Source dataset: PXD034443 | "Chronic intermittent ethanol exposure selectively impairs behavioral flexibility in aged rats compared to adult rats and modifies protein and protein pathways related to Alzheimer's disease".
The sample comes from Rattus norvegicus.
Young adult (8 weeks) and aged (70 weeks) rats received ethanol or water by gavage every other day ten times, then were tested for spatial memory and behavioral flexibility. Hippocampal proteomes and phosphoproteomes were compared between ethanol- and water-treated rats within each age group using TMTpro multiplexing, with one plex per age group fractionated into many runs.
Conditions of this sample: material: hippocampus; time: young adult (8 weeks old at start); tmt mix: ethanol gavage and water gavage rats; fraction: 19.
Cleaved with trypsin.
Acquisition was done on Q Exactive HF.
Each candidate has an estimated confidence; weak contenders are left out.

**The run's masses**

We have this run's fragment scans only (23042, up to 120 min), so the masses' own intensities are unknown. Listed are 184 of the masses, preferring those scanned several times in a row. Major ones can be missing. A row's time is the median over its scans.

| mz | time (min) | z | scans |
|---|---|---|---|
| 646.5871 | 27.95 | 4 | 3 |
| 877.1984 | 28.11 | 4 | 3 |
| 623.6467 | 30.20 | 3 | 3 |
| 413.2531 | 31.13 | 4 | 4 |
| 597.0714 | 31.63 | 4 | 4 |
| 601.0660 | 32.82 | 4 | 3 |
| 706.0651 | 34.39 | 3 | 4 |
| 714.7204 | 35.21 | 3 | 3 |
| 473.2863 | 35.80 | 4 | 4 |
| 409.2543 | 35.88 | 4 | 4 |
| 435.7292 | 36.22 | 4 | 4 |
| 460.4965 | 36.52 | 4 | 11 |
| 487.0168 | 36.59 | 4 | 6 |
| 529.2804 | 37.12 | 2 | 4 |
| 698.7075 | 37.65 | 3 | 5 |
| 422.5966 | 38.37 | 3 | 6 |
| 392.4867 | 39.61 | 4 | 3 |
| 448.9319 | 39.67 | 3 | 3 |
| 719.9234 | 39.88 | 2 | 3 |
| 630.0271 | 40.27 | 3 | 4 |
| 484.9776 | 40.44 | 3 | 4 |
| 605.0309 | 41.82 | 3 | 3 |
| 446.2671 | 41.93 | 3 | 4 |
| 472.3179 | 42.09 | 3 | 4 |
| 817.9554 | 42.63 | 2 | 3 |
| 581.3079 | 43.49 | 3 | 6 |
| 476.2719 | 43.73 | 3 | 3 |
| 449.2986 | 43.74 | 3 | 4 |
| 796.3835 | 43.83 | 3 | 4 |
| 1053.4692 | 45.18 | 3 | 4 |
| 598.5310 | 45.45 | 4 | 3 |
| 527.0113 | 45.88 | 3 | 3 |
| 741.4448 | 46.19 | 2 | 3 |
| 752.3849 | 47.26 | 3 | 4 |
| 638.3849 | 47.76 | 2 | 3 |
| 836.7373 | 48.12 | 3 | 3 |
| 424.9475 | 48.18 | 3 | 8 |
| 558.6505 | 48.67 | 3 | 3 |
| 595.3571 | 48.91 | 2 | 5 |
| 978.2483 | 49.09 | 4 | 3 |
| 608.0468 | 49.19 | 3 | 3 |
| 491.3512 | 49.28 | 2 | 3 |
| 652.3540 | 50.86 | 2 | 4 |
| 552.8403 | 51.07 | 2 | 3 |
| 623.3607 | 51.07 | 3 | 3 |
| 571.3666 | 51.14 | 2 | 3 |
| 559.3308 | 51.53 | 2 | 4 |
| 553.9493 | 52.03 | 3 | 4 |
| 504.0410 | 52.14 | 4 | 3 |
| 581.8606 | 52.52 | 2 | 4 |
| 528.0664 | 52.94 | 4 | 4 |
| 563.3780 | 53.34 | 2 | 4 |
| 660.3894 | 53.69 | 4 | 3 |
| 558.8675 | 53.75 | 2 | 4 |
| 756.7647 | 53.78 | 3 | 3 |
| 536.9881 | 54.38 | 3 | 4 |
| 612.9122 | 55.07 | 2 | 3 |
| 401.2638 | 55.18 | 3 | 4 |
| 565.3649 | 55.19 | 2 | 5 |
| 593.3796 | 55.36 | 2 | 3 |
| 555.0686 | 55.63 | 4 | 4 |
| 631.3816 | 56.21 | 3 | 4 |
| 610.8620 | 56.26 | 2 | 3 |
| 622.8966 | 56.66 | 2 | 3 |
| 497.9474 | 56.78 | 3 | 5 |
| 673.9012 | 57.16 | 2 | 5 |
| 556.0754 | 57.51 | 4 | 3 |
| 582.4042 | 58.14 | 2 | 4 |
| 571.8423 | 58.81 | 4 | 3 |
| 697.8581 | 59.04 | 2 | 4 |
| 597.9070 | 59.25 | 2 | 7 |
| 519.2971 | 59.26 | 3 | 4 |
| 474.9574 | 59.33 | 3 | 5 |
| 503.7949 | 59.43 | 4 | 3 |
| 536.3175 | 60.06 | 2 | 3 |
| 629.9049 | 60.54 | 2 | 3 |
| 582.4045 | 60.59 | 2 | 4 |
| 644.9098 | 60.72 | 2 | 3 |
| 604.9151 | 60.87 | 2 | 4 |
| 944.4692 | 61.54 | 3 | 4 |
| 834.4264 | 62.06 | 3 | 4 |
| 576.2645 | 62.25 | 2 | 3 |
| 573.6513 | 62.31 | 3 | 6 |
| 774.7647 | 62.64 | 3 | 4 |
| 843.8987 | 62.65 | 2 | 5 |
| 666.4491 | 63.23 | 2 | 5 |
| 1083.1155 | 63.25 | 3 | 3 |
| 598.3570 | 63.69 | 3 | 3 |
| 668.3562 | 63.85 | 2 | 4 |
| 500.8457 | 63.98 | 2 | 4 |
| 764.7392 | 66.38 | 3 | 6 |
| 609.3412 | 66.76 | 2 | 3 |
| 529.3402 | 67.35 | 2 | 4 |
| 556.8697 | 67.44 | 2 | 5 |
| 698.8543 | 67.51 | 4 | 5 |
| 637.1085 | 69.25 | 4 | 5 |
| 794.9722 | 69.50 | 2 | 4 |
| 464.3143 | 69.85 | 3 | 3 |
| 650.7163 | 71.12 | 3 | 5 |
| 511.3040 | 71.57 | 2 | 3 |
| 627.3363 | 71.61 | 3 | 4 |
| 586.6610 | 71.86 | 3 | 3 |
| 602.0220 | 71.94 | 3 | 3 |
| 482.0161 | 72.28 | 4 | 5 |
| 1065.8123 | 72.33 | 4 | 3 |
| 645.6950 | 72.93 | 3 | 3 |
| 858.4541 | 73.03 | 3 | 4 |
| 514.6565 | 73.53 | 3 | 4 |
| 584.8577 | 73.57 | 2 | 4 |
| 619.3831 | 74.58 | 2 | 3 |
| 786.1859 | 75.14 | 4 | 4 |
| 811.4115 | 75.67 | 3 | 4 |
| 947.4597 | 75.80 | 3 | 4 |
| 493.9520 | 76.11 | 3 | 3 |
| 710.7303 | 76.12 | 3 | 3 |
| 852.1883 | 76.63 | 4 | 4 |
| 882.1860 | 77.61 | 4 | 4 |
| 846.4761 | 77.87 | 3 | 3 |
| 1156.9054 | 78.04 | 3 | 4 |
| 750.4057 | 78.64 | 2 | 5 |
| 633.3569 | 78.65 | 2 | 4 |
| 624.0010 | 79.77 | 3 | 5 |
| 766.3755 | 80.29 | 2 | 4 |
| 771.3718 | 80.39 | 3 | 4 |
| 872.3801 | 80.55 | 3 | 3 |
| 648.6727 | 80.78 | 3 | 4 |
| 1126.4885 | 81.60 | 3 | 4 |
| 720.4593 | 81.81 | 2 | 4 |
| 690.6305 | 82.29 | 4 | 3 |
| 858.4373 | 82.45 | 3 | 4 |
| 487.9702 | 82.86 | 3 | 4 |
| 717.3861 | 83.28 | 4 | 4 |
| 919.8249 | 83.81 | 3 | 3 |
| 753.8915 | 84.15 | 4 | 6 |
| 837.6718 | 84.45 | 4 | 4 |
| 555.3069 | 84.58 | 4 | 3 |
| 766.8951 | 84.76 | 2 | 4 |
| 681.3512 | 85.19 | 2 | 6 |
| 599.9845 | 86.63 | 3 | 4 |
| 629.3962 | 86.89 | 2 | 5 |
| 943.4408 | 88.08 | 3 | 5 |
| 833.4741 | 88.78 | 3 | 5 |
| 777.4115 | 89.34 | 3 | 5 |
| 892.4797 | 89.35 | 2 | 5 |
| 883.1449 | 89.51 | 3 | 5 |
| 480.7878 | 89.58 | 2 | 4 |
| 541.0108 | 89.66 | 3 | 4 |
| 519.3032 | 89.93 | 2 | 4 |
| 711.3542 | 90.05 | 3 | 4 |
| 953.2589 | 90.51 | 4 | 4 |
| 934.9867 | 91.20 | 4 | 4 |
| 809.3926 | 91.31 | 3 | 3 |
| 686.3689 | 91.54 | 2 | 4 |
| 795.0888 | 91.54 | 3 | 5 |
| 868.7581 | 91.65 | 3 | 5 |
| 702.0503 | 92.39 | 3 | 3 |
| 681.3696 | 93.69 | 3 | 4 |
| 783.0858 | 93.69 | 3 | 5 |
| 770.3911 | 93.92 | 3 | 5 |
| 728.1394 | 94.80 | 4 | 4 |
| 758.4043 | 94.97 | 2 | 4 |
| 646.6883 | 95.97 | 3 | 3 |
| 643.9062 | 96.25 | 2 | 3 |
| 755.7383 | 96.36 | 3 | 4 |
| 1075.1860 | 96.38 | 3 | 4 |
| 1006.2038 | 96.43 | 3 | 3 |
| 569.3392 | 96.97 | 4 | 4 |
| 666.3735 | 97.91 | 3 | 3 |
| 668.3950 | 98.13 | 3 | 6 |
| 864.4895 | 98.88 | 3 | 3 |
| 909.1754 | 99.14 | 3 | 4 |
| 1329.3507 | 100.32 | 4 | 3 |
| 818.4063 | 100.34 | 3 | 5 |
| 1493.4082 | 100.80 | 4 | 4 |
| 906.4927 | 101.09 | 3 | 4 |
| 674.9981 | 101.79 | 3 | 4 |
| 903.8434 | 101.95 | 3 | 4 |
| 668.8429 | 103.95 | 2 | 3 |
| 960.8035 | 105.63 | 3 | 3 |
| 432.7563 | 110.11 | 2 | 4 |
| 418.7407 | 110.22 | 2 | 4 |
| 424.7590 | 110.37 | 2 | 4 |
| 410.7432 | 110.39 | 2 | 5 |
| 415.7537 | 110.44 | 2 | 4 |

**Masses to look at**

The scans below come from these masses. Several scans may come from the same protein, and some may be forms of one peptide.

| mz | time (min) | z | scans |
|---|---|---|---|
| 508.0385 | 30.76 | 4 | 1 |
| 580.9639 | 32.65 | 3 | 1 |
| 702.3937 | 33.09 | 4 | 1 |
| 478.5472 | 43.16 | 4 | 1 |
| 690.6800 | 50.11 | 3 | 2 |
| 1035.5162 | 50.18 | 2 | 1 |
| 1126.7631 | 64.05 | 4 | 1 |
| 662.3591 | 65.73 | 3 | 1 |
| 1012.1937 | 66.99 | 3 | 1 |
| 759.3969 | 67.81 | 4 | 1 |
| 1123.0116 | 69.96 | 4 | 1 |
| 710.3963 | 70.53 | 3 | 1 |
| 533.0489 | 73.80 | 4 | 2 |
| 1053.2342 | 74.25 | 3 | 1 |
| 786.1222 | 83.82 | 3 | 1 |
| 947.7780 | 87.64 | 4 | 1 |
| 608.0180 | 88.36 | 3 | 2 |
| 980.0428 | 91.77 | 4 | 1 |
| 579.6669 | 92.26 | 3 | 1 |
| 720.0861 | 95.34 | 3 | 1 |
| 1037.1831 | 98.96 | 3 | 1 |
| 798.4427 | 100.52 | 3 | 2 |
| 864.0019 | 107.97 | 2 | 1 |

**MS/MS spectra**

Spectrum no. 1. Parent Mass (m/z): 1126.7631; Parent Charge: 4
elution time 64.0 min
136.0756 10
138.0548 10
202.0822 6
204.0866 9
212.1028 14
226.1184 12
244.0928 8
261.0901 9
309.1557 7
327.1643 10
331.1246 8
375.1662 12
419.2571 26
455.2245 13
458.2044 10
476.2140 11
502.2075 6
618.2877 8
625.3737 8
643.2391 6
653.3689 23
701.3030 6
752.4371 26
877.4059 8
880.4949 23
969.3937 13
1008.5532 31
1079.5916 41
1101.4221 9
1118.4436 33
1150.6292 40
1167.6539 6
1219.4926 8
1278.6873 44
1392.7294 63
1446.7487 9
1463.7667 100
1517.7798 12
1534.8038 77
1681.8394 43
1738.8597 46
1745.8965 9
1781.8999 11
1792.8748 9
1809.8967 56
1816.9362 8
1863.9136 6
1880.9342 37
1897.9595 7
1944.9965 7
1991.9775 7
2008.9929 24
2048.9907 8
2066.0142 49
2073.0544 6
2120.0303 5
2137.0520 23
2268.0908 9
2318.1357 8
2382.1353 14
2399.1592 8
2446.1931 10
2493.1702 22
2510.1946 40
Potential peptides:
* [+304.2071]-NPHVQQAAQNAAM[+15.9949]GAAQGAMNQPQTQYSATPNYTYSNEM: confident, 99%
Fragment matches: 136.0756 = Y immonium, 202.0822 = internal SN, 212.1028 = internal PN, 226.1184 = internal QP, 244.0928 = internal NE, 261.0901 = y2-H2O, 309.1557 = internal PQT-H2O, 327.1643 = internal PQT, 331.1246 = internal SNE, 375.1662 = internal PNY, 419.2571 = b1, 455.2245 = internal QPQT, 476.2140 = internal TPNY, 618.2877 = internal PQTQY, 625.3737 = a3, 643.2391 = y5, 653.3689 = b3, 752.4371 = b4, 880.4949 = b5, 1008.5532 = b6, 1079.5916 = b7, 1101.4221 = y9-NH3, 1118.4436 = y9, 1150.6292 = b8, 1219.4926 = y10, 1278.6873 = b9, 1392.7294 = b10, 1446.7487 = b11-NH3, 1463.7667 = b11, 1517.7798 = b12-NH3, 1534.8038 = b12, 1681.8394 = b13, 1738.8597 = b14, 1745.8965 = b15-CH4SO, 1781.8999 = a15, 1792.8748 = b15-NH3, 1809.8967 = b15, 1816.9362 = b16-CH4SO, 1863.9136 = b16-NH3, 1880.9342 = b16, 1944.9965 = b17-CH4SO, 1991.9775 = b17-NH3, 2008.9929 = b17, 2048.9907 = b18-NH3, 2066.0142 = b18, 2073.0544 = b19-CH4SO, 2120.0303 = b19-NH3, 2137.0520 = b19, 2268.0908 = b20, 2318.1357 = b21-CH4SO, 2382.1353 = b21, 2446.1931 = b22-CH4SO, 2493.1702 = b22-NH3, 2510.1946 = b22

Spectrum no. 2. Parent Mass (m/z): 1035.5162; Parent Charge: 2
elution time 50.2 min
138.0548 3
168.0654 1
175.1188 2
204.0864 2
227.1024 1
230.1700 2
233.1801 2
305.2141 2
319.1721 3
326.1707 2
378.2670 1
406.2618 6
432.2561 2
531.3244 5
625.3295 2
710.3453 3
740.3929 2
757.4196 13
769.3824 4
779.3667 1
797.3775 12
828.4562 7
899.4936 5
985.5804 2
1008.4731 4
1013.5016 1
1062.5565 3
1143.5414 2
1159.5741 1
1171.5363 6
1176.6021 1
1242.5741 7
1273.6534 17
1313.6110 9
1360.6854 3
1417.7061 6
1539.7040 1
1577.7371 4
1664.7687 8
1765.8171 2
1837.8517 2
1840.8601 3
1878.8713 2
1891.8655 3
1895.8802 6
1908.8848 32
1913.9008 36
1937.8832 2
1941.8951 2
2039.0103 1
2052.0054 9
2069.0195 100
Potential peptides:
* [+304.2071]-TSC[+57.0215]GSPNYAAPEVISGR: confident, 99%
Fragment matches: 175.1188 = y1, 305.2141 = tag ion, 319.1721 = y3, 326.1707 = internal PEV, 378.2670 = a1, 406.2618 = b1, 432.2561 = y4, 531.3244 = y5, 625.3295 = a3, 710.3453 = b4, 740.3929 = y7-NH3, 757.4196 = y7, 769.3824 = a5, 779.3667 = b5-H2O, 797.3775 = b5, 828.4562 = y8, 899.4936 = y9, 1008.4731 = b7, 1062.5565 = y10, 1143.5414 = a8, 1159.5741 = y11-NH3, 1171.5363 = b8, 1176.6021 = y11, 1242.5741 = b9, 1273.6534 = y12, 1313.6110 = b10, 1360.6854 = y13, 1417.7061 = y14, 1539.7040 = b12, 1577.7371 = y15, 1664.7687 = y16, 1878.8713 = b16-NH3

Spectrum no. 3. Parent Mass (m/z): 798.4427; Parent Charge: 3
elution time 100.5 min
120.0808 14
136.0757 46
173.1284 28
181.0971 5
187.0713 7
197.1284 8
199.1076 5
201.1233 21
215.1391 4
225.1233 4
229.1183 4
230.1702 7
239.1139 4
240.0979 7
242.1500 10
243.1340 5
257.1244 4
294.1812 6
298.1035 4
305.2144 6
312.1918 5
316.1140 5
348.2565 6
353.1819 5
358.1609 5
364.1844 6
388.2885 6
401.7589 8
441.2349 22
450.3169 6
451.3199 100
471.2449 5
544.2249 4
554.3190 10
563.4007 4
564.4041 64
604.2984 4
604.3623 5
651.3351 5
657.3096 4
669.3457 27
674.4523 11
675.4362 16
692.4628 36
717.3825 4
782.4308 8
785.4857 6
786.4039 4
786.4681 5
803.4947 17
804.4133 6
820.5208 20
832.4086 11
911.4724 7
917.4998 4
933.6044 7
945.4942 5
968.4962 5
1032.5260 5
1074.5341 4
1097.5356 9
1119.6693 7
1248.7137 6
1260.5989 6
Potential peptides:
* SIYPTLEIDIEGELQQLK[+304.2071]: confident, 99%
Fragment matches: 136.0757 = Y immonium, 173.1284 = a2, 181.0971 = internal PT-H2O, 187.0713 = internal EG, 197.1284 = internal TL-H2O, 199.1076 = internal PT, 201.1233 = b2, 215.1391 = internal TL, 225.1233 = internal LE-H2O, 229.1183 = internal ID, 242.1500 = internal LQ, 243.1340 = internal LE, 257.1244 = internal QQ, 294.1812 = internal PTL-H2O, 298.1035 = internal EGE-H2O, 305.2144 = tag ion, 312.1918 = internal PTL, 316.1140 = internal EGE, 358.1609 = internal EID, 364.1844 = b3, 441.2349 = internal PTLE, 451.3199 = y1, 471.2449 = internal LEID, 554.3190 = internal PTLEI, 564.4041 = y2, 669.3457 = internal PTLEID, 674.4523 = y3-H2O, 675.4362 = y3-NH3, 692.4628 = y3, 786.4039 = b7-H2O, 803.4947 = y4-NH3, 804.4133 = b7, 820.5208 = y4, 917.4998 = b8, 933.6044 = y5, 1032.5260 = b9, 1119.6693 = y7, 1248.7137 = y8

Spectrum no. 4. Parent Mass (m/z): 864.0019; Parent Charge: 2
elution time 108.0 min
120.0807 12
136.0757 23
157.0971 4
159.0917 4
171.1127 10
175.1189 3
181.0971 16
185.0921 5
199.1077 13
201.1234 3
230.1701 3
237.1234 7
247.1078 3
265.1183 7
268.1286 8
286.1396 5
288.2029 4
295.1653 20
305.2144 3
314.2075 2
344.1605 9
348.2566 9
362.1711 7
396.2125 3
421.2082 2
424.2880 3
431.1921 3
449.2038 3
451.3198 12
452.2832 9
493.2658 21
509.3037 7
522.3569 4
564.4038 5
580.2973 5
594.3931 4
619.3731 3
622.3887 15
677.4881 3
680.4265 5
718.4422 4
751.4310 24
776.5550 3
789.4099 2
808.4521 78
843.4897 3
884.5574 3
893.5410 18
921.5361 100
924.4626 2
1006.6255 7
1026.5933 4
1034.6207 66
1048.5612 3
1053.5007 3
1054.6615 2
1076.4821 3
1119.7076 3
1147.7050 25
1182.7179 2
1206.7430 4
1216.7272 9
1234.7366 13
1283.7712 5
Potential peptides:
* [+304.2071]-FGLEGLLLSPTYL: confident, 99%
Fragment matches: 120.0807 = F immonium, 136.0757 = Y immonium, 157.0971 = internal SP-CO, 171.1127 = internal GL, 181.0971 = internal PT-H2O, 185.0921 = internal SP, 199.1077 = internal PT, 201.1234 = internal LS, 237.1234 = internal TY-CO, 247.1078 = internal TY-H2O, 265.1183 = internal TY, 268.1286 = internal SPT-H2O, 286.1396 = internal SPT, 295.1653 = y2, 305.2144 = tag ion, 314.2075 = internal LLS, 344.1605 = internal PTY-H2O, 362.1711 = internal PTY, 396.2125 = y3, 424.2880 = a1, 449.2038 = internal SPTY, 452.2832 = b1, 493.2658 = y4, 509.3037 = b2, 580.2973 = y5, 594.3931 = a3, 622.3887 = b3, 751.4310 = b4, 808.4521 = b5, 893.5410 = a6, 921.5361 = b6, 1006.6255 = a7, 1034.6207 = b7, 1119.7076 = a8, 1147.7050 = b8, 1206.7430 = a9, 1216.7272 = b9-H2O, 1234.7366 = b9

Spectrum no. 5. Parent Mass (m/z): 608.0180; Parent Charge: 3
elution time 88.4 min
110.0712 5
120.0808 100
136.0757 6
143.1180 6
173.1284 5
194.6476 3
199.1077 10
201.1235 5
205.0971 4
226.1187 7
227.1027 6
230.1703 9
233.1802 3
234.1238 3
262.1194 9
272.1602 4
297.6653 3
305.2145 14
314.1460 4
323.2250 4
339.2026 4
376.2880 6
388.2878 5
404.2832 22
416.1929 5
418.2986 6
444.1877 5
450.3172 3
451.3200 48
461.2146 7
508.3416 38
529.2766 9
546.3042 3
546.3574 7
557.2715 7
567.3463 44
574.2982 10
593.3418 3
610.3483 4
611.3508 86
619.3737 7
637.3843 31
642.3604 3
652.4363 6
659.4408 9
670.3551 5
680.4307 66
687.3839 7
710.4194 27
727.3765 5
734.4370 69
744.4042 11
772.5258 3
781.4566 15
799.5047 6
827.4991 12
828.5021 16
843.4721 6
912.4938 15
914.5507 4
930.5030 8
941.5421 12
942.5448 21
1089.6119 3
Potential peptides:
* [+304.2071]-VYLFNFPEGK[+304.2071]: confident, 99%
Fragment matches: 120.0808 = F immonium, 136.0757 = Y immonium, 199.1077 = internal PE-CO, 227.1027 = internal PE, 234.1238 = internal FN-CO, 262.1194 = internal FN, 305.2145 = tag ion, 376.2880 = a1, 404.2832 = b1, 451.3200 = y1, 508.3416 = y2, 567.3463 = b2, 619.3737 = y3-H2O, 637.3843 = y3, 652.4363 = a3, 680.4307 = b3, 734.4370 = y4, 799.5047 = a4, 827.4991 = b4, 941.5421 = b5

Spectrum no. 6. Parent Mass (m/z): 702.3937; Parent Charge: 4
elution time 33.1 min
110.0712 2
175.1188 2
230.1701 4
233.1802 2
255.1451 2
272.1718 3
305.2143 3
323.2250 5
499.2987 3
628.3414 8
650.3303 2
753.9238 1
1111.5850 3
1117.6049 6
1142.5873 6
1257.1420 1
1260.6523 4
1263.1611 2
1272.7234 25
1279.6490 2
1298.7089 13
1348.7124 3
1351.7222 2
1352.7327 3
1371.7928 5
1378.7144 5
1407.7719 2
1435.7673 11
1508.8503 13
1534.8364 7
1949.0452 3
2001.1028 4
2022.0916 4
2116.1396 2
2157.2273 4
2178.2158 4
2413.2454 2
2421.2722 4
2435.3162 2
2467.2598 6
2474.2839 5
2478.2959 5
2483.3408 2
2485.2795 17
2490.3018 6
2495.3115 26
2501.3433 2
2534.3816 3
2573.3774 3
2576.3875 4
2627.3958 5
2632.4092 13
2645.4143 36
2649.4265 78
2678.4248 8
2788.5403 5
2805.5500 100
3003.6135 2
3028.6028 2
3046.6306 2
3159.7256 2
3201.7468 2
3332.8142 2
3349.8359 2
Potential peptides:
* [+304.2071]-ETDK[+304.2071]TN[+0.9840]HVPK[+304.2071]DEAGVPR: confident, 98%
Fragment matches: 110.0712 = H immonium, 175.1188 = y1, 255.1451 = y2-NH3, 272.1718 = y2, 305.2143 = tag ion, 499.2987 = y5, 628.3414 = y6, 650.3303 = b3, 1272.7234 = y9, 1298.7089 = b6, 1371.7928 = y10, 1407.7719 = a7, 1435.7673 = b7, 1508.8503 = y11, 1534.8364 = b8, 2157.2273 = y14

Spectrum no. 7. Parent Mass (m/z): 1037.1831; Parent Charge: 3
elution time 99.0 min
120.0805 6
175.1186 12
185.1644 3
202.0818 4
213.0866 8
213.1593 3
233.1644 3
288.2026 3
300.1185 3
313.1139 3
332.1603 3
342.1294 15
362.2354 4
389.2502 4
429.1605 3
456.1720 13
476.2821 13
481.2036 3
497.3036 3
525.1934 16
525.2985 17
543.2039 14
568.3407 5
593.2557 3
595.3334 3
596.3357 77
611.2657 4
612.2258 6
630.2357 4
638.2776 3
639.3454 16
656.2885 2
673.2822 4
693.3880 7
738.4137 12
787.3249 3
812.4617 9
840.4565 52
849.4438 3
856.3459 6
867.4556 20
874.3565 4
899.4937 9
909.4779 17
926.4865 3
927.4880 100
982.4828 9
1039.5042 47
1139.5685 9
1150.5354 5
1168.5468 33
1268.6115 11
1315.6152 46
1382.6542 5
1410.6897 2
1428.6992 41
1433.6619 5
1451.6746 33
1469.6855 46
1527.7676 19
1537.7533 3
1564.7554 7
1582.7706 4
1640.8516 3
Potential peptides:
* [+304.2071]-GYAPFSPDENSLVLFEGDEVYSTIR: confident, 99%
Fragment matches: 120.0805 = F immonium, 175.1186 = y1, 185.1644 = internal LV-CO, 202.0818 = internal NS, 213.0866 = internal PD, 213.1593 = internal LV, 288.2026 = y2, 300.1185 = internal SPD, 332.1603 = internal YAP, 342.1294 = internal PDE, 362.2354 = b1, 389.2502 = y3, 429.1605 = internal SPDE, 456.1720 = internal PDEN, 476.2821 = y4, 497.3036 = a2, 525.2985 = b2, 543.2039 = internal PDENS, 568.3407 = a3, 596.3357 = b3, 639.3454 = y5, 656.2885 = internal PDENSL, 673.2822 = internal PFSPDE, 693.3880 = b4, 738.4137 = y6, 812.4617 = a5, 840.4565 = b5, 849.4438 = y7-H2O, 867.4556 = y7, 899.4937 = a6, 909.4779 = b6-H2O, 927.4880 = b6, 982.4828 = y8, 1039.5042 = y9, 1139.5685 = b8, 1150.5354 = y10-H2O, 1168.5468 = y10, 1268.6115 = b9, 1315.6152 = y11, 1382.6542 = b10, 1410.6897 = y12-H2O, 1428.6992 = y12, 1451.6746 = b11-H2O, 1469.6855 = b11, 1527.7676 = y13, 1564.7554 = b12-H2O, 1582.7706 = b12, 1640.8516 = y14

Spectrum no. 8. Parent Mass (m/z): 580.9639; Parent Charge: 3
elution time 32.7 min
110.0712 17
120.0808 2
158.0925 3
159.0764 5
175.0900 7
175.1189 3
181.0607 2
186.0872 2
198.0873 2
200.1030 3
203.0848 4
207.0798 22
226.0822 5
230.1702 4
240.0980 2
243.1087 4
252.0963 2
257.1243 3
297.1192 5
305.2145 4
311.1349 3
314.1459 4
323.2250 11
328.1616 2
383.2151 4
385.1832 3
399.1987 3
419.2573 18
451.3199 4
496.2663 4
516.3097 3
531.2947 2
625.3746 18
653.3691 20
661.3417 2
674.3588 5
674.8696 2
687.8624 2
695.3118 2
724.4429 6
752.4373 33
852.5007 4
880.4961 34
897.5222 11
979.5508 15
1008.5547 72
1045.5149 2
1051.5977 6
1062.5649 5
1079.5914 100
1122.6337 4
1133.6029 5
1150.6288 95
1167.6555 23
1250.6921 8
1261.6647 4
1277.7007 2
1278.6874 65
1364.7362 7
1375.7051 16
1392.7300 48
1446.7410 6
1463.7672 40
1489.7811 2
Against scan 1, this peptide measures about 2763.15 Da lighter. The peaks in common include that scan's b4, b5, b6, b7, b8, b9, b10 and b11.
Potential peptides:
* [+304.2071]-NPHVQQAAQNAAMG: confident, 99%
Fragment matches: 110.0712 = H immonium, 158.0925 = internal NA-CO, 175.0900 = internal AM-CO, 186.0872 = internal NA, 200.1030 = internal QA, 203.0848 = internal AM, 207.0798 = y2, 243.1087 = internal QN, 257.1243 = internal QQ, 305.2145 = tag ion, 314.1459 = internal AQN, 328.1616 = internal QQA, 385.1832 = internal AAQN, 399.1987 = internal QQAA, 419.2573 = b1, 496.2663 = b6-NH3^2, 516.3097 = b2, 531.2947 = b7-H2O^2, 625.3746 = a3, 653.3691 = b3, 661.3417 = internal PHVQQA, 687.8624 = b10-H2O^2, 724.4429 = a4, 752.4373 = b4, 852.5007 = a5, 880.4961 = b5, 1008.5547 = b6, 1051.5977 = a7, 1062.5649 = b7-NH3, 1079.5914 = b7, 1122.6337 = a8, 1133.6029 = b8-NH3, 1150.6288 = b8, 1250.6921 = a9, 1261.6647 = b9-NH3, 1278.6874 = b9, 1364.7362 = a10, 1375.7051 = b10-NH3, 1392.7300 = b10, 1446.7410 = b11-NH3, 1463.7672 = b11

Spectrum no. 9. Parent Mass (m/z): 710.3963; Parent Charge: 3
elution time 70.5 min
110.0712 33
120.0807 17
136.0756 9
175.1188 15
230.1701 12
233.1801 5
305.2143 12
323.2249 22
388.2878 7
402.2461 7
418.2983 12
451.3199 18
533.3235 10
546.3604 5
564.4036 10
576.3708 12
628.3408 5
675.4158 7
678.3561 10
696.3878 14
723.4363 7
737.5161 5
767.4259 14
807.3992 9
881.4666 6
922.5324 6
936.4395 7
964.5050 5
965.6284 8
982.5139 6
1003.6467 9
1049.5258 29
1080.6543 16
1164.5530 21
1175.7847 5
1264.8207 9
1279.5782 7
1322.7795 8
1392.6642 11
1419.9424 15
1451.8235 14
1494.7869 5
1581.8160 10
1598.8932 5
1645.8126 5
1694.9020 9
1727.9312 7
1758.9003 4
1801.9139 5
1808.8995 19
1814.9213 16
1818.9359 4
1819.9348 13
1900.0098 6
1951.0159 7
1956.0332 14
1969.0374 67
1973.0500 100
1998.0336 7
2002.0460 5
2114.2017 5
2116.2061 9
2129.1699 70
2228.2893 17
Potential peptides:
* [+304.2071]-K[+304.2071]LDDIEEFENIR: confident, 99%
Fragment matches: 120.0807 = F immonium, 175.1188 = y1, 305.2143 = tag ion, 402.2461 = y3, 678.3561 = y5, 737.5161 = b1, 807.3992 = y6, 936.4395 = y7, 965.6284 = b3, 1049.5258 = y8, 1080.6543 = b4, 1164.5530 = y9, 1279.5782 = y10, 1322.7795 = b6, 1392.6642 = y11, 1451.8235 = b7, 1598.8932 = b8, 1727.9312 = b9, 2129.1699 = parent

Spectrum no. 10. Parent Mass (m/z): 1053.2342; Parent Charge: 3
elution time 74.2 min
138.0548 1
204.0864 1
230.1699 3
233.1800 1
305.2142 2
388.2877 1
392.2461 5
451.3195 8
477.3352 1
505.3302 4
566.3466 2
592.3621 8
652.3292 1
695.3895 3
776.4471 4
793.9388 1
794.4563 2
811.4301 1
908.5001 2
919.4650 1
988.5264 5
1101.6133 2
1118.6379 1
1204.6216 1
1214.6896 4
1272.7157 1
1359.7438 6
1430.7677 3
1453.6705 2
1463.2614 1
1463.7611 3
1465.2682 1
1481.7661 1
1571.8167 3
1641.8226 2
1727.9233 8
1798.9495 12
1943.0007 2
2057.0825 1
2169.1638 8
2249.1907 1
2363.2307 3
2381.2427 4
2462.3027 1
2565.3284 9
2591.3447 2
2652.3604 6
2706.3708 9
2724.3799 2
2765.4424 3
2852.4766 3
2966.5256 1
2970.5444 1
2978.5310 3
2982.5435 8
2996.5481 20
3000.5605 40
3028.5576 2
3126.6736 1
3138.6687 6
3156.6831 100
Potential peptides:
* [+304.2071]-SISPSPDILTDRPDSGPPLNVEDK[+304.2071]: confident, 99%
Fragment matches: 305.2142 = tag ion, 392.2461 = b1, 451.3195 = y1, 477.3352 = a2, 505.3302 = b2, 566.3466 = y2, 592.3621 = b3, 695.3895 = y3, 776.4471 = b5, 793.9388 = b12^2, 794.4563 = y4, 908.5001 = y5, 988.5264 = b7, 1101.6133 = b8, 1118.6379 = y7, 1214.6896 = b9, 1272.7157 = y9, 1359.7438 = y10, 1430.7677 = b11, 1571.8167 = y12, 1727.9233 = y13, 1798.9495 = b14, 1943.0007 = b16, 2057.0825 = y16

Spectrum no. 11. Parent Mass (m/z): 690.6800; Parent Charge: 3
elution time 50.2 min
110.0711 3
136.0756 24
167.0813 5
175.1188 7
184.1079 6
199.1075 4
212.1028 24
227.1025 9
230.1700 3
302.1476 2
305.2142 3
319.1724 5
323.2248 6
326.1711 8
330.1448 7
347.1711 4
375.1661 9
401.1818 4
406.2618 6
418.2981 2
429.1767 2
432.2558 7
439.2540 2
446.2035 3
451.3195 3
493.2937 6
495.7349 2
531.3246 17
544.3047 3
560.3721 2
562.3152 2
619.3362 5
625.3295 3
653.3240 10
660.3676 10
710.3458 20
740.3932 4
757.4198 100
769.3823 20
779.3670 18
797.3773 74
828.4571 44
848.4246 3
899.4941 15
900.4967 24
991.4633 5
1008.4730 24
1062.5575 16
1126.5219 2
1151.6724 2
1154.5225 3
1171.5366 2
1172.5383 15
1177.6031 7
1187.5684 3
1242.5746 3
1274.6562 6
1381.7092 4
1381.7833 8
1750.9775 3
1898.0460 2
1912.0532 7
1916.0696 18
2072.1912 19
Same neutral mass as scan 2, in a different charge state and at about the same time. The peaks in common include scan 2's y1, y3, y4, y5, y7, y8, y9 and y10.
Potential peptides:
* [+304.2071]-TSC[+57.0215]GSPNYAAPEVISGR: confident, 99%
Fragment matches: 136.0756 = Y immonium, 175.1188 = y1, 184.1079 = internal PN-CO, 199.1075 = internal PE-CO, 212.1028 = internal PN, 227.1025 = internal PE, 302.1476 = y3-NH3, 305.2142 = tag ion, 319.1724 = y3, 326.1711 = internal PEV, 375.1661 = internal PNY, 406.2618 = b1, 432.2558 = y4, 439.2540 = internal PEVI, 446.2035 = internal PNYA, 493.2937 = b2, 531.3246 = y5, 625.3295 = a3, 653.3240 = b3, 660.3676 = y6, 710.3458 = b4, 740.3932 = y7-NH3, 757.4198 = y7, 769.3823 = a5, 779.3670 = b5-H2O, 797.3773 = b5, 828.4571 = y8, 899.4941 = y9, 1008.4730 = b7, 1062.5575 = y10, 1171.5366 = b8, 1242.5746 = b9

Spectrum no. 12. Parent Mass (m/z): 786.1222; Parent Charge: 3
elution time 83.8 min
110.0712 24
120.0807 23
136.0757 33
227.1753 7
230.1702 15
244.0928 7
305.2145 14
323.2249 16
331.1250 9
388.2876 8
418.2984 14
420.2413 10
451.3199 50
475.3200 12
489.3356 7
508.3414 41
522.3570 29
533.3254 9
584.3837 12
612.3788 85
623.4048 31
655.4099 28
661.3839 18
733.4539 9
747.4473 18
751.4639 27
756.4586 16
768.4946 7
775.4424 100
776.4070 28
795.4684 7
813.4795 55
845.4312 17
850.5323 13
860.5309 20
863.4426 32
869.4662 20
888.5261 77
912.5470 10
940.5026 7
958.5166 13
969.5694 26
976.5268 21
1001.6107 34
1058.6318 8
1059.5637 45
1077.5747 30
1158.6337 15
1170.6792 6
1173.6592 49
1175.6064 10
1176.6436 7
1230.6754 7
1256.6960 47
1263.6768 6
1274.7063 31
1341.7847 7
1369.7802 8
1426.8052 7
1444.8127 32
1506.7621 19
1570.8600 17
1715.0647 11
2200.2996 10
Potential peptides:
* [+304.2071]-IGHYILGDTLGVGTFGK[+304.2071]: confident, 99%
Fragment matches: 110.0712 = H immonium, 120.0807 = F immonium, 136.0757 = Y immonium, 227.1753 = internal IL, 305.2145 = tag ion, 418.2984 = b1, 451.3199 = y1, 475.3200 = b2, 508.3414 = y2, 584.3837 = a3, 612.3788 = b3, 655.4099 = y3, 747.4473 = a4, 756.4586 = y4, 775.4424 = b4, 795.4684 = y5-H2O, 813.4795 = y5, 860.5309 = a5, 888.5261 = b5, 912.5470 = y6, 969.5694 = y7, 1001.6107 = b6, 1058.6318 = b7, 1173.6592 = b8, 1256.6960 = b9-H2O, 1274.7063 = b9, 1369.7802 = b10-H2O, 1426.8052 = b11-H2O, 1444.8127 = b11

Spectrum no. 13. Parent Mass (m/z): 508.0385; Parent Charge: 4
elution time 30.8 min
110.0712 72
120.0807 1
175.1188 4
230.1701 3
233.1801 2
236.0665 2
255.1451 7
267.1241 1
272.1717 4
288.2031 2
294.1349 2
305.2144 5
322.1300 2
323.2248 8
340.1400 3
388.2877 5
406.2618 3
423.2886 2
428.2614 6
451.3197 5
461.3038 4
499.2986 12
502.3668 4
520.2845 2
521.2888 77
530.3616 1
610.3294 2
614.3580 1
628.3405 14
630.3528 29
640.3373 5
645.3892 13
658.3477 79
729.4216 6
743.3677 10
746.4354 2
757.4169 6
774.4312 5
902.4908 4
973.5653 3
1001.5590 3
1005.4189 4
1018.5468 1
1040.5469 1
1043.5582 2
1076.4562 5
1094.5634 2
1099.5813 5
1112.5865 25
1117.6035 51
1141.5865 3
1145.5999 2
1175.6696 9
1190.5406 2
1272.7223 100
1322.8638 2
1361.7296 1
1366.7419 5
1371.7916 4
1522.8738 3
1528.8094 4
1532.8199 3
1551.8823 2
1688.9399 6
Against scan 6, this peptide measures about 777.42 Da lighter. Shared peaks include that scan's y1, y2, y5, y6, y9 and y10. Moved by the same mass: scan 6's b6 to 521.2888 (b2 here), b7 to 658.3477 (b3 here), b8 to 757.4169 (b4 here).
Potential peptides:
* [+304.2071]-TN[+0.9840]HVPK[+304.2071]DEAGVPR: confident, 99%
Fragment matches: 110.0712 = H immonium, 175.1188 = y1, 255.1451 = y2-NH3, 272.1717 = y2, 305.2144 = tag ion, 406.2618 = b1, 428.2614 = y4, 499.2986 = y5, 502.3668 = internal PK[+304.2071]-CO, 521.2888 = b2, 530.3616 = internal PK[+304.2071], 610.3294 = y6-H2O, 628.3405 = y6, 630.3528 = a3, 640.3373 = b3-H2O, 645.3892 = internal PK[+304.2071]D, 658.3477 = b3, 729.4216 = a4, 743.3677 = y7, 757.4169 = b4, 774.4312 = internal PK[+304.2071]DE, 902.4908 = internal PK[+304.2071]DEAG, 1175.6696 = y8, 1272.7223 = y9, 1371.7916 = y10

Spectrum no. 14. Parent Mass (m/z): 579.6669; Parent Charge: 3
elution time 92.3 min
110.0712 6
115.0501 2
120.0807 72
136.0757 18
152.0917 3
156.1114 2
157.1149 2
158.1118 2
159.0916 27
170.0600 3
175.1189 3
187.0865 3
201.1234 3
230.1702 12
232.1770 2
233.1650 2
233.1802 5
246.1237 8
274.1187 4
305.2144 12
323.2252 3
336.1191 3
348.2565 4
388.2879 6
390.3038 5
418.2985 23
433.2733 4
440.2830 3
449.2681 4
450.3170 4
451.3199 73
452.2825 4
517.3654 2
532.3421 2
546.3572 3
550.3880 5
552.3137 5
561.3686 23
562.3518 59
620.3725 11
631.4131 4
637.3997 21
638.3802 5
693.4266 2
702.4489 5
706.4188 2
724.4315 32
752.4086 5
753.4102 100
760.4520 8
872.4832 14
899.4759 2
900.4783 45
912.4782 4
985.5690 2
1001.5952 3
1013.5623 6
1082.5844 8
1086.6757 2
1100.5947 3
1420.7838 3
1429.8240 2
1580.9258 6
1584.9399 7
Potential peptides:
* [+304.2071]-LYGDFLSWK[+304.2071]: confident, 99%
Fragment matches: 120.0807 = F immonium, 136.0757 = Y immonium, 159.0916 = W immonium, 201.1234 = internal LS, 246.1237 = internal SW-CO, 274.1187 = internal SW, 305.2144 = tag ion, 336.1191 = internal YGD, 390.3038 = a1, 418.2985 = b1, 451.3199 = y1, 620.3725 = b3-H2O, 637.3997 = y2, 638.3802 = b3, 706.4188 = y3-H2O, 724.4315 = y3, 753.4102 = b4, 872.4832 = a5, 900.4783 = b5, 985.5690 = a6, 1013.5623 = b6, 1082.5844 = b7-H2O, 1100.5947 = b7

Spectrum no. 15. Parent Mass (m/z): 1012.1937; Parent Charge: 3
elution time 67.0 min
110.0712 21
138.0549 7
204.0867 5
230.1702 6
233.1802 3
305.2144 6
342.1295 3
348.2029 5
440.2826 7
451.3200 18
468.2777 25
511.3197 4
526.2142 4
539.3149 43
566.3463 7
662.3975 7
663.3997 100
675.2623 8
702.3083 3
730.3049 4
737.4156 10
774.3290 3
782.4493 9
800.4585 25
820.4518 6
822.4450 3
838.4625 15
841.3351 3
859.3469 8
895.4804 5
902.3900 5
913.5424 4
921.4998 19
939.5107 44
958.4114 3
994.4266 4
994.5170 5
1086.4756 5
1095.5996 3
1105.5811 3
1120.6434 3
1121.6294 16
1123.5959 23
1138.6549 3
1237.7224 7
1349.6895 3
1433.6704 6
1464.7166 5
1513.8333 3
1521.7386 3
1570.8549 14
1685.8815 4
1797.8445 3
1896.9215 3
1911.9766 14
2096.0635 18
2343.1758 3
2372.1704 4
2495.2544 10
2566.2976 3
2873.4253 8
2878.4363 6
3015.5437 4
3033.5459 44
Potential peptides:
* [+304.2071]-YAPTTTPSPEDGFEVQPLHPDK[+304.2071]: confident, 99%
Fragment matches: 110.0712 = H immonium, 305.2144 = tag ion, 342.1295 = internal PED, 348.2029 = internal PLH, 440.2826 = a1, 451.3200 = y1, 468.2777 = b1, 511.3197 = a2, 526.2142 = internal PSPED, 539.3149 = b2, 566.3463 = y2, 663.3997 = y3, 675.2623 = internal PEDGFE, 737.4156 = b4, 782.4493 = y4-H2O, 800.4585 = y4, 820.4518 = b5-H2O, 838.4625 = b5, 913.5424 = y5, 921.4998 = b6-H2O, 939.5107 = b6, 1095.5996 = a8, 1105.5811 = b8-H2O, 1120.6434 = y7-H2O, 1121.6294 = y7-NH3, 1123.5959 = b8, 1138.6549 = y7, 1237.7224 = y8, 1349.6895 = b10, 1464.7166 = b11, 1513.8333 = y10, 1521.7386 = b12, 1570.8549 = y11, 1685.8815 = y12, 1797.8445 = b14, 1896.9215 = b15, 1911.9766 = y14, 2096.0635 = y16, 2372.1704 = b19

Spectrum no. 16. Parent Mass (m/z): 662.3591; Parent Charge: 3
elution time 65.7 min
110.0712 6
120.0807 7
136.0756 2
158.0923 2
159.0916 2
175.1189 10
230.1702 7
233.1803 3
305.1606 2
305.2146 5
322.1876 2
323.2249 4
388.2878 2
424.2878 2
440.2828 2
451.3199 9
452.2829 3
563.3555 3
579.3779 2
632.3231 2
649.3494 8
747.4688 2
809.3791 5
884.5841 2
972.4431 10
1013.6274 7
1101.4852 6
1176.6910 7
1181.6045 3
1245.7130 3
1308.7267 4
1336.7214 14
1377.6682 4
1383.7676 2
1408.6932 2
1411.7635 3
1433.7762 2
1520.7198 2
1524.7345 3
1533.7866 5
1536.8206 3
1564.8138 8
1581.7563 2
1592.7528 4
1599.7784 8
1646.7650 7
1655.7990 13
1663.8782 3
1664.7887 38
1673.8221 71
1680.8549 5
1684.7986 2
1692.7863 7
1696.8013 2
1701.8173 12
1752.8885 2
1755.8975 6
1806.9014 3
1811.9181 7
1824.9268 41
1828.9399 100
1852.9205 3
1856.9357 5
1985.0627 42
Potential peptides:
* [+304.2071]-FK[+304.2071]EYC[+57.0215]PMVFR: confident, 99%
Fragment matches: 120.0807 = F immonium, 136.0756 = Y immonium, 158.0923 = y1-NH3, 175.1189 = y1, 305.1606 = y2-NH3, 305.2146 = tag ion, 322.1876 = y2, 424.2878 = a1, 452.2829 = b1, 632.3231 = y5-NH3, 649.3494 = y5, 809.3791 = y6, 884.5841 = b2, 972.4431 = y7, 1013.6274 = b3, 1101.4852 = y8, 1176.6910 = b4, 1308.7267 = a5, 1336.7214 = b5, 1433.7762 = b6, 1533.7866 = y9, 1536.8206 = a7, 1564.8138 = b7, 1663.8782 = b8, 1985.0627 = parent

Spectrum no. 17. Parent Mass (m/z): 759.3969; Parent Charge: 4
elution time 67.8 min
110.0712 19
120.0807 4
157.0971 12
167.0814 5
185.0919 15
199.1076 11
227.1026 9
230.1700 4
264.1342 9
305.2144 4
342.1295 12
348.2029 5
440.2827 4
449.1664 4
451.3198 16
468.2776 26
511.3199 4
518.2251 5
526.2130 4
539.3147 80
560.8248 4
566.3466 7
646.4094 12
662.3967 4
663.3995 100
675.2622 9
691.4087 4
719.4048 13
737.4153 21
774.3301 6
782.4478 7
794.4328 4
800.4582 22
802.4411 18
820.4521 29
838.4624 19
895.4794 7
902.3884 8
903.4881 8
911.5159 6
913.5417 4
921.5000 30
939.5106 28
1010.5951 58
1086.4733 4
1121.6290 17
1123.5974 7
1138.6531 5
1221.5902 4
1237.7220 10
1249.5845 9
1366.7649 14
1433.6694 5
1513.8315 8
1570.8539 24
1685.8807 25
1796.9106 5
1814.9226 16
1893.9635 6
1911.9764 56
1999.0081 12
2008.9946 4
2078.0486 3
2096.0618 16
The same neutral mass as scan 15, in a different charge state. Shared peaks include that scan's y5, y7, y8, y10, y11, y12, y14 and y16.
Potential peptides:
* [+304.2071]-YAPTTTPSPEDGFEVQPLHPDK[+304.2071]: confident, 99%
Fragment matches: 110.0712 = H immonium, 120.0807 = F immonium, 157.0971 = internal PS-CO, 167.0814 = internal PS-H2O, 185.0919 = internal PS, 199.1076 = internal PT, 227.1026 = internal PE, 305.2144 = tag ion, 342.1295 = internal PED, 348.2029 = internal PLH, 440.2827 = a1, 449.1664 = internal EDGF, 451.3198 = y1, 468.2776 = b1, 511.3199 = a2, 526.2130 = internal PSPED, 539.3147 = b2, 560.8248 = y7-H2O^2, 566.3466 = y2, 663.3995 = y3, 675.2622 = internal PEDGFE, 719.4048 = b4-H2O, 737.4153 = b4, 782.4478 = y4-H2O, 800.4582 = y4, 820.4521 = b5-H2O, 838.4624 = b5, 911.5159 = a6, 913.5417 = y5, 921.5000 = b6-H2O, 939.5106 = b6, 1010.5951 = y6, 1121.6290 = y7-NH3, 1123.5974 = b8, 1138.6531 = y7, 1237.7220 = y8, 1366.7649 = y9, 1513.8315 = y10, 1570.8539 = y11, 1685.8807 = y12, 1796.9106 = y13-H2O, 1814.9226 = y13, 1893.9635 = y14-H2O, 1911.9764 = y14, 1999.0081 = y15, 2078.0486 = y16-H2O, 2096.0618 = y16

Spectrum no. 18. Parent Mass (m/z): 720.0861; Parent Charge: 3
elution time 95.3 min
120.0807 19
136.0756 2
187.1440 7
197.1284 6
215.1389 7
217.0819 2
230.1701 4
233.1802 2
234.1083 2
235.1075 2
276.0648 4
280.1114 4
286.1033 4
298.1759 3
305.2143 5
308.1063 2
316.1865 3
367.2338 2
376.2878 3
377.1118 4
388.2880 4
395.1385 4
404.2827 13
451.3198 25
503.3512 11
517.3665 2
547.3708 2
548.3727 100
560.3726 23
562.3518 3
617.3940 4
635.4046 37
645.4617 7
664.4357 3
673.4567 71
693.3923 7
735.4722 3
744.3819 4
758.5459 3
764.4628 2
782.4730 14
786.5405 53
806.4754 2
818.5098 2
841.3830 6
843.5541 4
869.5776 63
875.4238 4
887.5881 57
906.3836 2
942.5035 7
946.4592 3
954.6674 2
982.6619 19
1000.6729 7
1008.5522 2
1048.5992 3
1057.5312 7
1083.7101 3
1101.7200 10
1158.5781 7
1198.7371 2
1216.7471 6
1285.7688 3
Potential peptides:
* [+304.2071]-VVGLITITDC[+57.0215]FSPK[+304.2071]: confident, 99%
Fragment matches: 120.0807 = F immonium, 187.1440 = internal IT-CO, 197.1284 = internal IT-H2O, 215.1389 = internal IT, 217.0819 = internal TD, 235.1075 = internal FS, 276.0648 = internal DC[+57.0215], 280.1114 = internal C[+57.0215]F-CO, 298.1759 = internal TIT-H2O, 305.2143 = tag ion, 308.1063 = internal C[+57.0215]F, 316.1865 = internal TIT, 376.2878 = a1, 377.1118 = internal TDC[+57.0215], 395.1385 = internal C[+57.0215]FS, 404.2827 = b1, 451.3198 = y1, 503.3512 = b2, 548.3727 = y2, 560.3726 = b3, 617.3940 = y3-H2O, 635.4046 = y3, 645.4617 = a4, 673.4567 = b4, 758.5459 = a5, 764.4628 = y4-H2O, 782.4730 = y4, 786.5405 = b5, 869.5776 = b6-H2O, 887.5881 = b6, 942.5035 = y5, 982.6619 = b7-H2O, 1000.6729 = b7, 1057.5312 = y6, 1083.7101 = b8-H2O, 1101.7200 = b8, 1158.5781 = y7, 1198.7371 = b9-H2O, 1216.7471 = b9

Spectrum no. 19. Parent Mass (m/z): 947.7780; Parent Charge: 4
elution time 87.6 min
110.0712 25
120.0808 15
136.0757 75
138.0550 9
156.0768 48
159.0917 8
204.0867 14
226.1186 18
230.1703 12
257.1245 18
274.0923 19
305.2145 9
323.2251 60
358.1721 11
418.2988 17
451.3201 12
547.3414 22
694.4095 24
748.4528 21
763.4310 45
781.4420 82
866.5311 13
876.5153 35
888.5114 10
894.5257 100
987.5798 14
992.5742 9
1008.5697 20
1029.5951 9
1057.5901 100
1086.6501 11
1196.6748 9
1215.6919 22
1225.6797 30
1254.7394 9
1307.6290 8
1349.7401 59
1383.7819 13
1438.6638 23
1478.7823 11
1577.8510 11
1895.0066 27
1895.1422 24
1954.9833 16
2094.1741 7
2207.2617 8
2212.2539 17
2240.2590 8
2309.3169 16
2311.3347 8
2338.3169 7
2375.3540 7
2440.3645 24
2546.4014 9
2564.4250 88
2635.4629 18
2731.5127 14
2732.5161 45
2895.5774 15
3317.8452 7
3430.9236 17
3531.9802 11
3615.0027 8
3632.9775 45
Potential peptides: unknown

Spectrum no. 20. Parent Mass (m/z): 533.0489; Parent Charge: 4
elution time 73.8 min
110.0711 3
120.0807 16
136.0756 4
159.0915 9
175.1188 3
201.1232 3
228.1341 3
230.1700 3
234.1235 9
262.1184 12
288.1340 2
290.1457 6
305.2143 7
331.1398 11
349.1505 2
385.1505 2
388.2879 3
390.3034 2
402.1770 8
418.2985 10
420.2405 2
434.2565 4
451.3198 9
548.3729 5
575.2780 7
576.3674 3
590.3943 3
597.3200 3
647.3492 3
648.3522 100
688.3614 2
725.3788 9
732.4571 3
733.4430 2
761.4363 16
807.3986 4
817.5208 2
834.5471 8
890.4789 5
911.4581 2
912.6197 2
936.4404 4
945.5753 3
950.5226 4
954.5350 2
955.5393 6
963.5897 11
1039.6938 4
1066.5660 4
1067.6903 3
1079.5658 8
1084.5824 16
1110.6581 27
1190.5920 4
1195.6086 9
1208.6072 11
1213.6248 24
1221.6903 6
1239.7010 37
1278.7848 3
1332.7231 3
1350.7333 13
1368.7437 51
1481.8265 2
Potential peptides:
* [+304.2071]-LDDIEEFENIRK[+304.2071]: confident, 99%
Fragment matches: 120.0807 = F immonium, 228.1341 = internal NI, 305.2143 = tag ion, 390.3034 = a1, 418.2985 = b1, 451.3198 = y1, 590.3943 = y2-NH3, 648.3522 = b3, 733.4430 = a4, 761.4363 = b4, 817.5208 = y4-NH3, 834.5471 = y4, 890.4789 = b5, 945.5753 = y5-H2O, 963.5897 = y5, 1110.6581 = y6, 1221.6903 = y7-H2O, 1239.7010 = y7, 1350.7333 = y8-H2O, 1368.7437 = y8, 1481.8265 = y9

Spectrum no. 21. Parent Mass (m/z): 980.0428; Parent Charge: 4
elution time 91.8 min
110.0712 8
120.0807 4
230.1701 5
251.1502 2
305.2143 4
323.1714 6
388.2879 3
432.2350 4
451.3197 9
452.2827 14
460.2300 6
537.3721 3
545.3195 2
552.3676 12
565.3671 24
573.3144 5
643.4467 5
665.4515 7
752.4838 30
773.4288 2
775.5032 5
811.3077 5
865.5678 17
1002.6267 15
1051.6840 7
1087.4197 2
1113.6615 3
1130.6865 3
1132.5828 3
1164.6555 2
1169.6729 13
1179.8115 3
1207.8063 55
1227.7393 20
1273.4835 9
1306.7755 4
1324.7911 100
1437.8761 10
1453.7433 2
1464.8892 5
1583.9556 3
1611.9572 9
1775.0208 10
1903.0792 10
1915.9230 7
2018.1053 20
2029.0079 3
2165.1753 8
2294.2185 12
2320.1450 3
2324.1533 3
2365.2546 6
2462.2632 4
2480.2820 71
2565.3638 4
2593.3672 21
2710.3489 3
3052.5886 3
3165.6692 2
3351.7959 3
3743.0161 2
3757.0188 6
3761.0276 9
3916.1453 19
Potential peptides:
* [+304.2071]-FIPLK[+304.2071]PC[+57.0215]FYQDFEADIPPQHLSLTK[+304.2071]: confident, 99%
Fragment matches: 110.0712 = H immonium, 120.0807 = F immonium, 251.1502 = internal HL, 305.2143 = tag ion, 323.1714 = internal PPQ, 451.3197 = y1, 452.2827 = b1, 460.2300 = internal PPQH, 537.3721 = a2, 552.3676 = y2, 565.3671 = b2, 573.3144 = internal PPQHL, 643.4467 = internal PLK[+304.2071], 665.4515 = y3, 752.4838 = y4, 775.5032 = b4, 811.3077 = internal PC[+57.0215]FYQD, 865.5678 = y5, 1002.6267 = y6, 1113.6615 = y7-NH3, 1130.6865 = y7, 1179.8115 = a5, 1207.8063 = b5, 1227.7393 = y8, 1306.7755 = y9-H2O, 1324.7911 = y9, 1437.8761 = y10, 1464.8892 = b7, 1583.9556 = a8, 1611.9572 = b8, 1775.0208 = b9, 1903.0792 = b10, 2018.1053 = b11, 2165.1753 = b12, 2294.2185 = b13, 2365.2546 = b14, 2462.2632 = b15-H2O, 2480.2820 = b15, 2565.3638 = a16, 2593.3672 = b16, 2710.3489 = y20, 3052.5886 = b20, 3165.6692 = b21

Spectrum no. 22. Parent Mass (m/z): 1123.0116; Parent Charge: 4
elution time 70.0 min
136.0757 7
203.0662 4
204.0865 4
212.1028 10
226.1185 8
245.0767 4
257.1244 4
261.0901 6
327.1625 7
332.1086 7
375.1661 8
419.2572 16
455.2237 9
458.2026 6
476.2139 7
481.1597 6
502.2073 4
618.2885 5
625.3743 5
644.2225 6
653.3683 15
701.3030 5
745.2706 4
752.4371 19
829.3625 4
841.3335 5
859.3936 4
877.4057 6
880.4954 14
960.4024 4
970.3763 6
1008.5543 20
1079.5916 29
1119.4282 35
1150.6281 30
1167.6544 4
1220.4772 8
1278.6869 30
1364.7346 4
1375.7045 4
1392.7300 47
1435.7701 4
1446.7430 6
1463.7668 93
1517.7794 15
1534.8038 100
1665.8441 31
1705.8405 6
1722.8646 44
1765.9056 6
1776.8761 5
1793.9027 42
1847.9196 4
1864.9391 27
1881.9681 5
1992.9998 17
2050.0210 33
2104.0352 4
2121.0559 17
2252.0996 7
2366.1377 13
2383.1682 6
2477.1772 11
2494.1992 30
Relative to scan 1, this peptide measures about 15.01 Da lighter. Recurring here: scan 1's b5, b6, b7, b8, b9, b10, b11 and b12.
Potential peptides:
* [+304.2071]-NPHVQQAAQNAAMGAAQGAMNQPQTQYSATPNYTYSN[+0.9840]EM: probable, 95%
Fragment matches: 136.0757 = Y immonium, 203.0662 = internal SN[+0.9840], 212.1028 = internal PN, 226.1185 = internal QP, 245.0767 = internal N[+0.9840]E, 257.1244 = internal QQ, 261.0901 = y2-H2O, 332.1086 = internal SN[+0.9840]E, 375.1661 = internal PNY, 419.2572 = b1, 455.2237 = internal QPQT, 476.2139 = internal TPNY, 481.1597 = y4, 618.2885 = internal PQTQY, 625.3743 = a3, 644.2225 = y5, 653.3683 = b3, 745.2706 = y6, 752.4371 = b4, 880.4954 = b5, 1008.5543 = b6, 1079.5916 = b7, 1119.4282 = y9, 1150.6281 = b8, 1220.4772 = y10, 1278.6869 = b9, 1364.7346 = a10, 1375.7045 = b10-NH3, 1392.7300 = b10, 1435.7701 = a11, 1446.7430 = b11-NH3, 1463.7668 = b11, 1517.7794 = b12-NH3, 1534.8038 = b12, 1665.8441 = b13, 1705.8405 = b14-NH3, 1722.8646 = b14, 1765.9056 = a15, 1776.8761 = b15-NH3, 1793.9027 = b15, 1847.9196 = b16-NH3, 1864.9391 = b16, 1992.9998 = b17, 2050.0210 = b18, 2104.0352 = b19-NH3, 2121.0559 = b19, 2252.0996 = b20, 2366.1377 = b21, 2477.1772 = b22-NH3, 2494.1992 = b22

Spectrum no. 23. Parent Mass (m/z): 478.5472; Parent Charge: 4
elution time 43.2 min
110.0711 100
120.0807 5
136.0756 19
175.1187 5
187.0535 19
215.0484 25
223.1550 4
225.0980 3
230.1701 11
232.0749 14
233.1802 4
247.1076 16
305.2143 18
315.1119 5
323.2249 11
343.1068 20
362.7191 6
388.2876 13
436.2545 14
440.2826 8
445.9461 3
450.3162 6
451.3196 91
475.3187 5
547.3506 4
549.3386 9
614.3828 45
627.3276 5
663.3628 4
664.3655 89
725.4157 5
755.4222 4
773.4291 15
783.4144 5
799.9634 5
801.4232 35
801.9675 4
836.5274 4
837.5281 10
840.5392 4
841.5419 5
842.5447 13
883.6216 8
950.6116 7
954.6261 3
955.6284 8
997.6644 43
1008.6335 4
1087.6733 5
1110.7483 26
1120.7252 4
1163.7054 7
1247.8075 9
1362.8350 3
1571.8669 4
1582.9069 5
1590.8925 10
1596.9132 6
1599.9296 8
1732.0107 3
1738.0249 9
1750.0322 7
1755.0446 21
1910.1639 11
Potential peptides:
* [+304.2071]-MLDHLNK[+304.2071]K[+304.2071]: confident, 99%
Fragment matches: 110.0711 = H immonium, 305.2143 = tag ion, 436.2545 = b1, 451.3196 = y1, 547.3506 = internal NK[+304.2071], 549.3386 = b2, 664.3655 = b3, 773.4291 = a4, 783.4144 = b4-H2O, 801.4232 = b4, 883.6216 = y2, 997.6644 = y3, 1110.7483 = y4, 1247.8075 = y5, 1362.8350 = y6

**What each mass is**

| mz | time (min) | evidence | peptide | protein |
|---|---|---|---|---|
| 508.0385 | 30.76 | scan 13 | [+304.2071]-TN[+0.9840]HVPK[+304.2071]DEAGVPR | Ppfia3 |
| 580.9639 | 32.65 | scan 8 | [+304.2071]-NPHVQQAAQNAAMG | Scamp5 |
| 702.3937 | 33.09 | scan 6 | [+304.2071]-ETDK[+304.2071]TN[+0.9840]HVPK[+304.2071]DEAGVPR | Ppfia3 |
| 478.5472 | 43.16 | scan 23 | [+304.2071]-MLDHLNK[+304.2071]K[+304.2071] | Ppfia3 |
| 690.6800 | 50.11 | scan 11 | [+304.2071]-TSC[+57.0215]GSPNYAAPEVISGR | Prkaa1 (or a close relative) |
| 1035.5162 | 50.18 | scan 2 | [+304.2071]-TSC[+57.0215]GSPNYAAPEVISGR | Prkaa1 (or a close relative) |
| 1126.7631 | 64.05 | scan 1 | [+304.2071]-NPHVQQAAQNAAM[+15.9949]GAAQGAMNQPQTQYSATPNYTYSNEM | a variant or close relative of Scamp5 |
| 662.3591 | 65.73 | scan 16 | [+304.2071]-FK[+304.2071]EYC[+57.0215]PMVFR | Pip4k2b (or a close relative) |
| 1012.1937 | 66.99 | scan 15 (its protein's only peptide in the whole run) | [+304.2071]-YAPTTTPSPEDGFEVQPLHPDK[+304.2071] | Slc6a9 (rests on one peptide) |
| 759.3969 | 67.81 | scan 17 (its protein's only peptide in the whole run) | [+304.2071]-YAPTTTPSPEDGFEVQPLHPDK[+304.2071] | Slc6a9 (rests on one peptide) |
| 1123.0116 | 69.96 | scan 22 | [+304.2071]-NPHVQQAAQNAAMGAAQGAMNQPQTQYSATPNYTYSN[+0.9840]EM | a variant or close relative of Scamp5 |
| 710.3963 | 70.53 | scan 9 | [+304.2071]-K[+304.2071]LDDIEEFENIR | Cdc26 |
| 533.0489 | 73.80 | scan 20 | [+304.2071]-LDDIEEFENIRK[+304.2071] | Cdc26 |
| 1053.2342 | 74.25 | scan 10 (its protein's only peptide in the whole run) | [+304.2071]-SISPSPDILTDRPDSGPPLNVEDK[+304.2071] | Pnpla8 (rests on one peptide) |
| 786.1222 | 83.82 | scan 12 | [+304.2071]-IGHYILGDTLGVGTFGK[+304.2071] | Prkaa1 |
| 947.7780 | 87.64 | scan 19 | unlabelled | - |
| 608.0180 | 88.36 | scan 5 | [+304.2071]-VYLFNFPEGK[+304.2071] | Sema7a |
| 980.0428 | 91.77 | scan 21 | [+304.2071]-FIPLK[+304.2071]PC[+57.0215]FYQDFEADIPPQHLSLTK[+304.2071] | Scamp5 |
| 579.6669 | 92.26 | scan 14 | [+304.2071]-LYGDFLSWK[+304.2071] | Trappc9 |
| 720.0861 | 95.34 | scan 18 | [+304.2071]-VVGLITITDC[+57.0215]FSPK[+304.2071] | Trappc9 |
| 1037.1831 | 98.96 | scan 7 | [+304.2071]-GYAPFSPDENSLVLFEGDEVYSTIR | Sema7a |
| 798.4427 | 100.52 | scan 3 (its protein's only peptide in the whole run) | SIYPTLEIDIEGELQQLK[+304.2071] | Adss2 (rests on one peptide) |
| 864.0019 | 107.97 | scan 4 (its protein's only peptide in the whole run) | [+304.2071]-FGLEGLLLSPTYL | Ajm1 (rests on one peptide) |

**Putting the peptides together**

- Scans 1, 8, 21 and 22: 3 peptides of Secretory carrier-associated membrane protein 5 (Scamp5, Q9JKE3) or of its close relatives.
- Scans 2, 11 and 12: 2 peptides of 5'-AMP-activated protein kinase catalytic subunit alpha-1 (Prkaa1, P54645). These scans cover residues 24-40 and 183-199 of its 559 residues. 1 of the peptides could also come from a close relative.
- Scans 5 and 7: 2 peptides of Semaphorin-7A (Sema7a, A6J4Y5). These scans cover residues 92-101 and 166-190 of its 666 residues.
- Scans 6, 13 and 23: 3 peptides of Liprin-alpha-3 (Ppfia3, Q91Z79). These scans cover residues 686-702 and 981-988 of its 1192 residues.
- Scans 9 and 20: 2 peptides of Anaphase-promoting complex subunit CDC26 (Cdc26, Q6YDN7). These scans cover residues 12-24 of its 85 residues.
- Scans 14 and 18: 2 peptides of Trafficking protein particle complex subunit 9 (Trappc9, E9PU02). These scans cover residues 77-90 and 753-761 of its 1139 residues.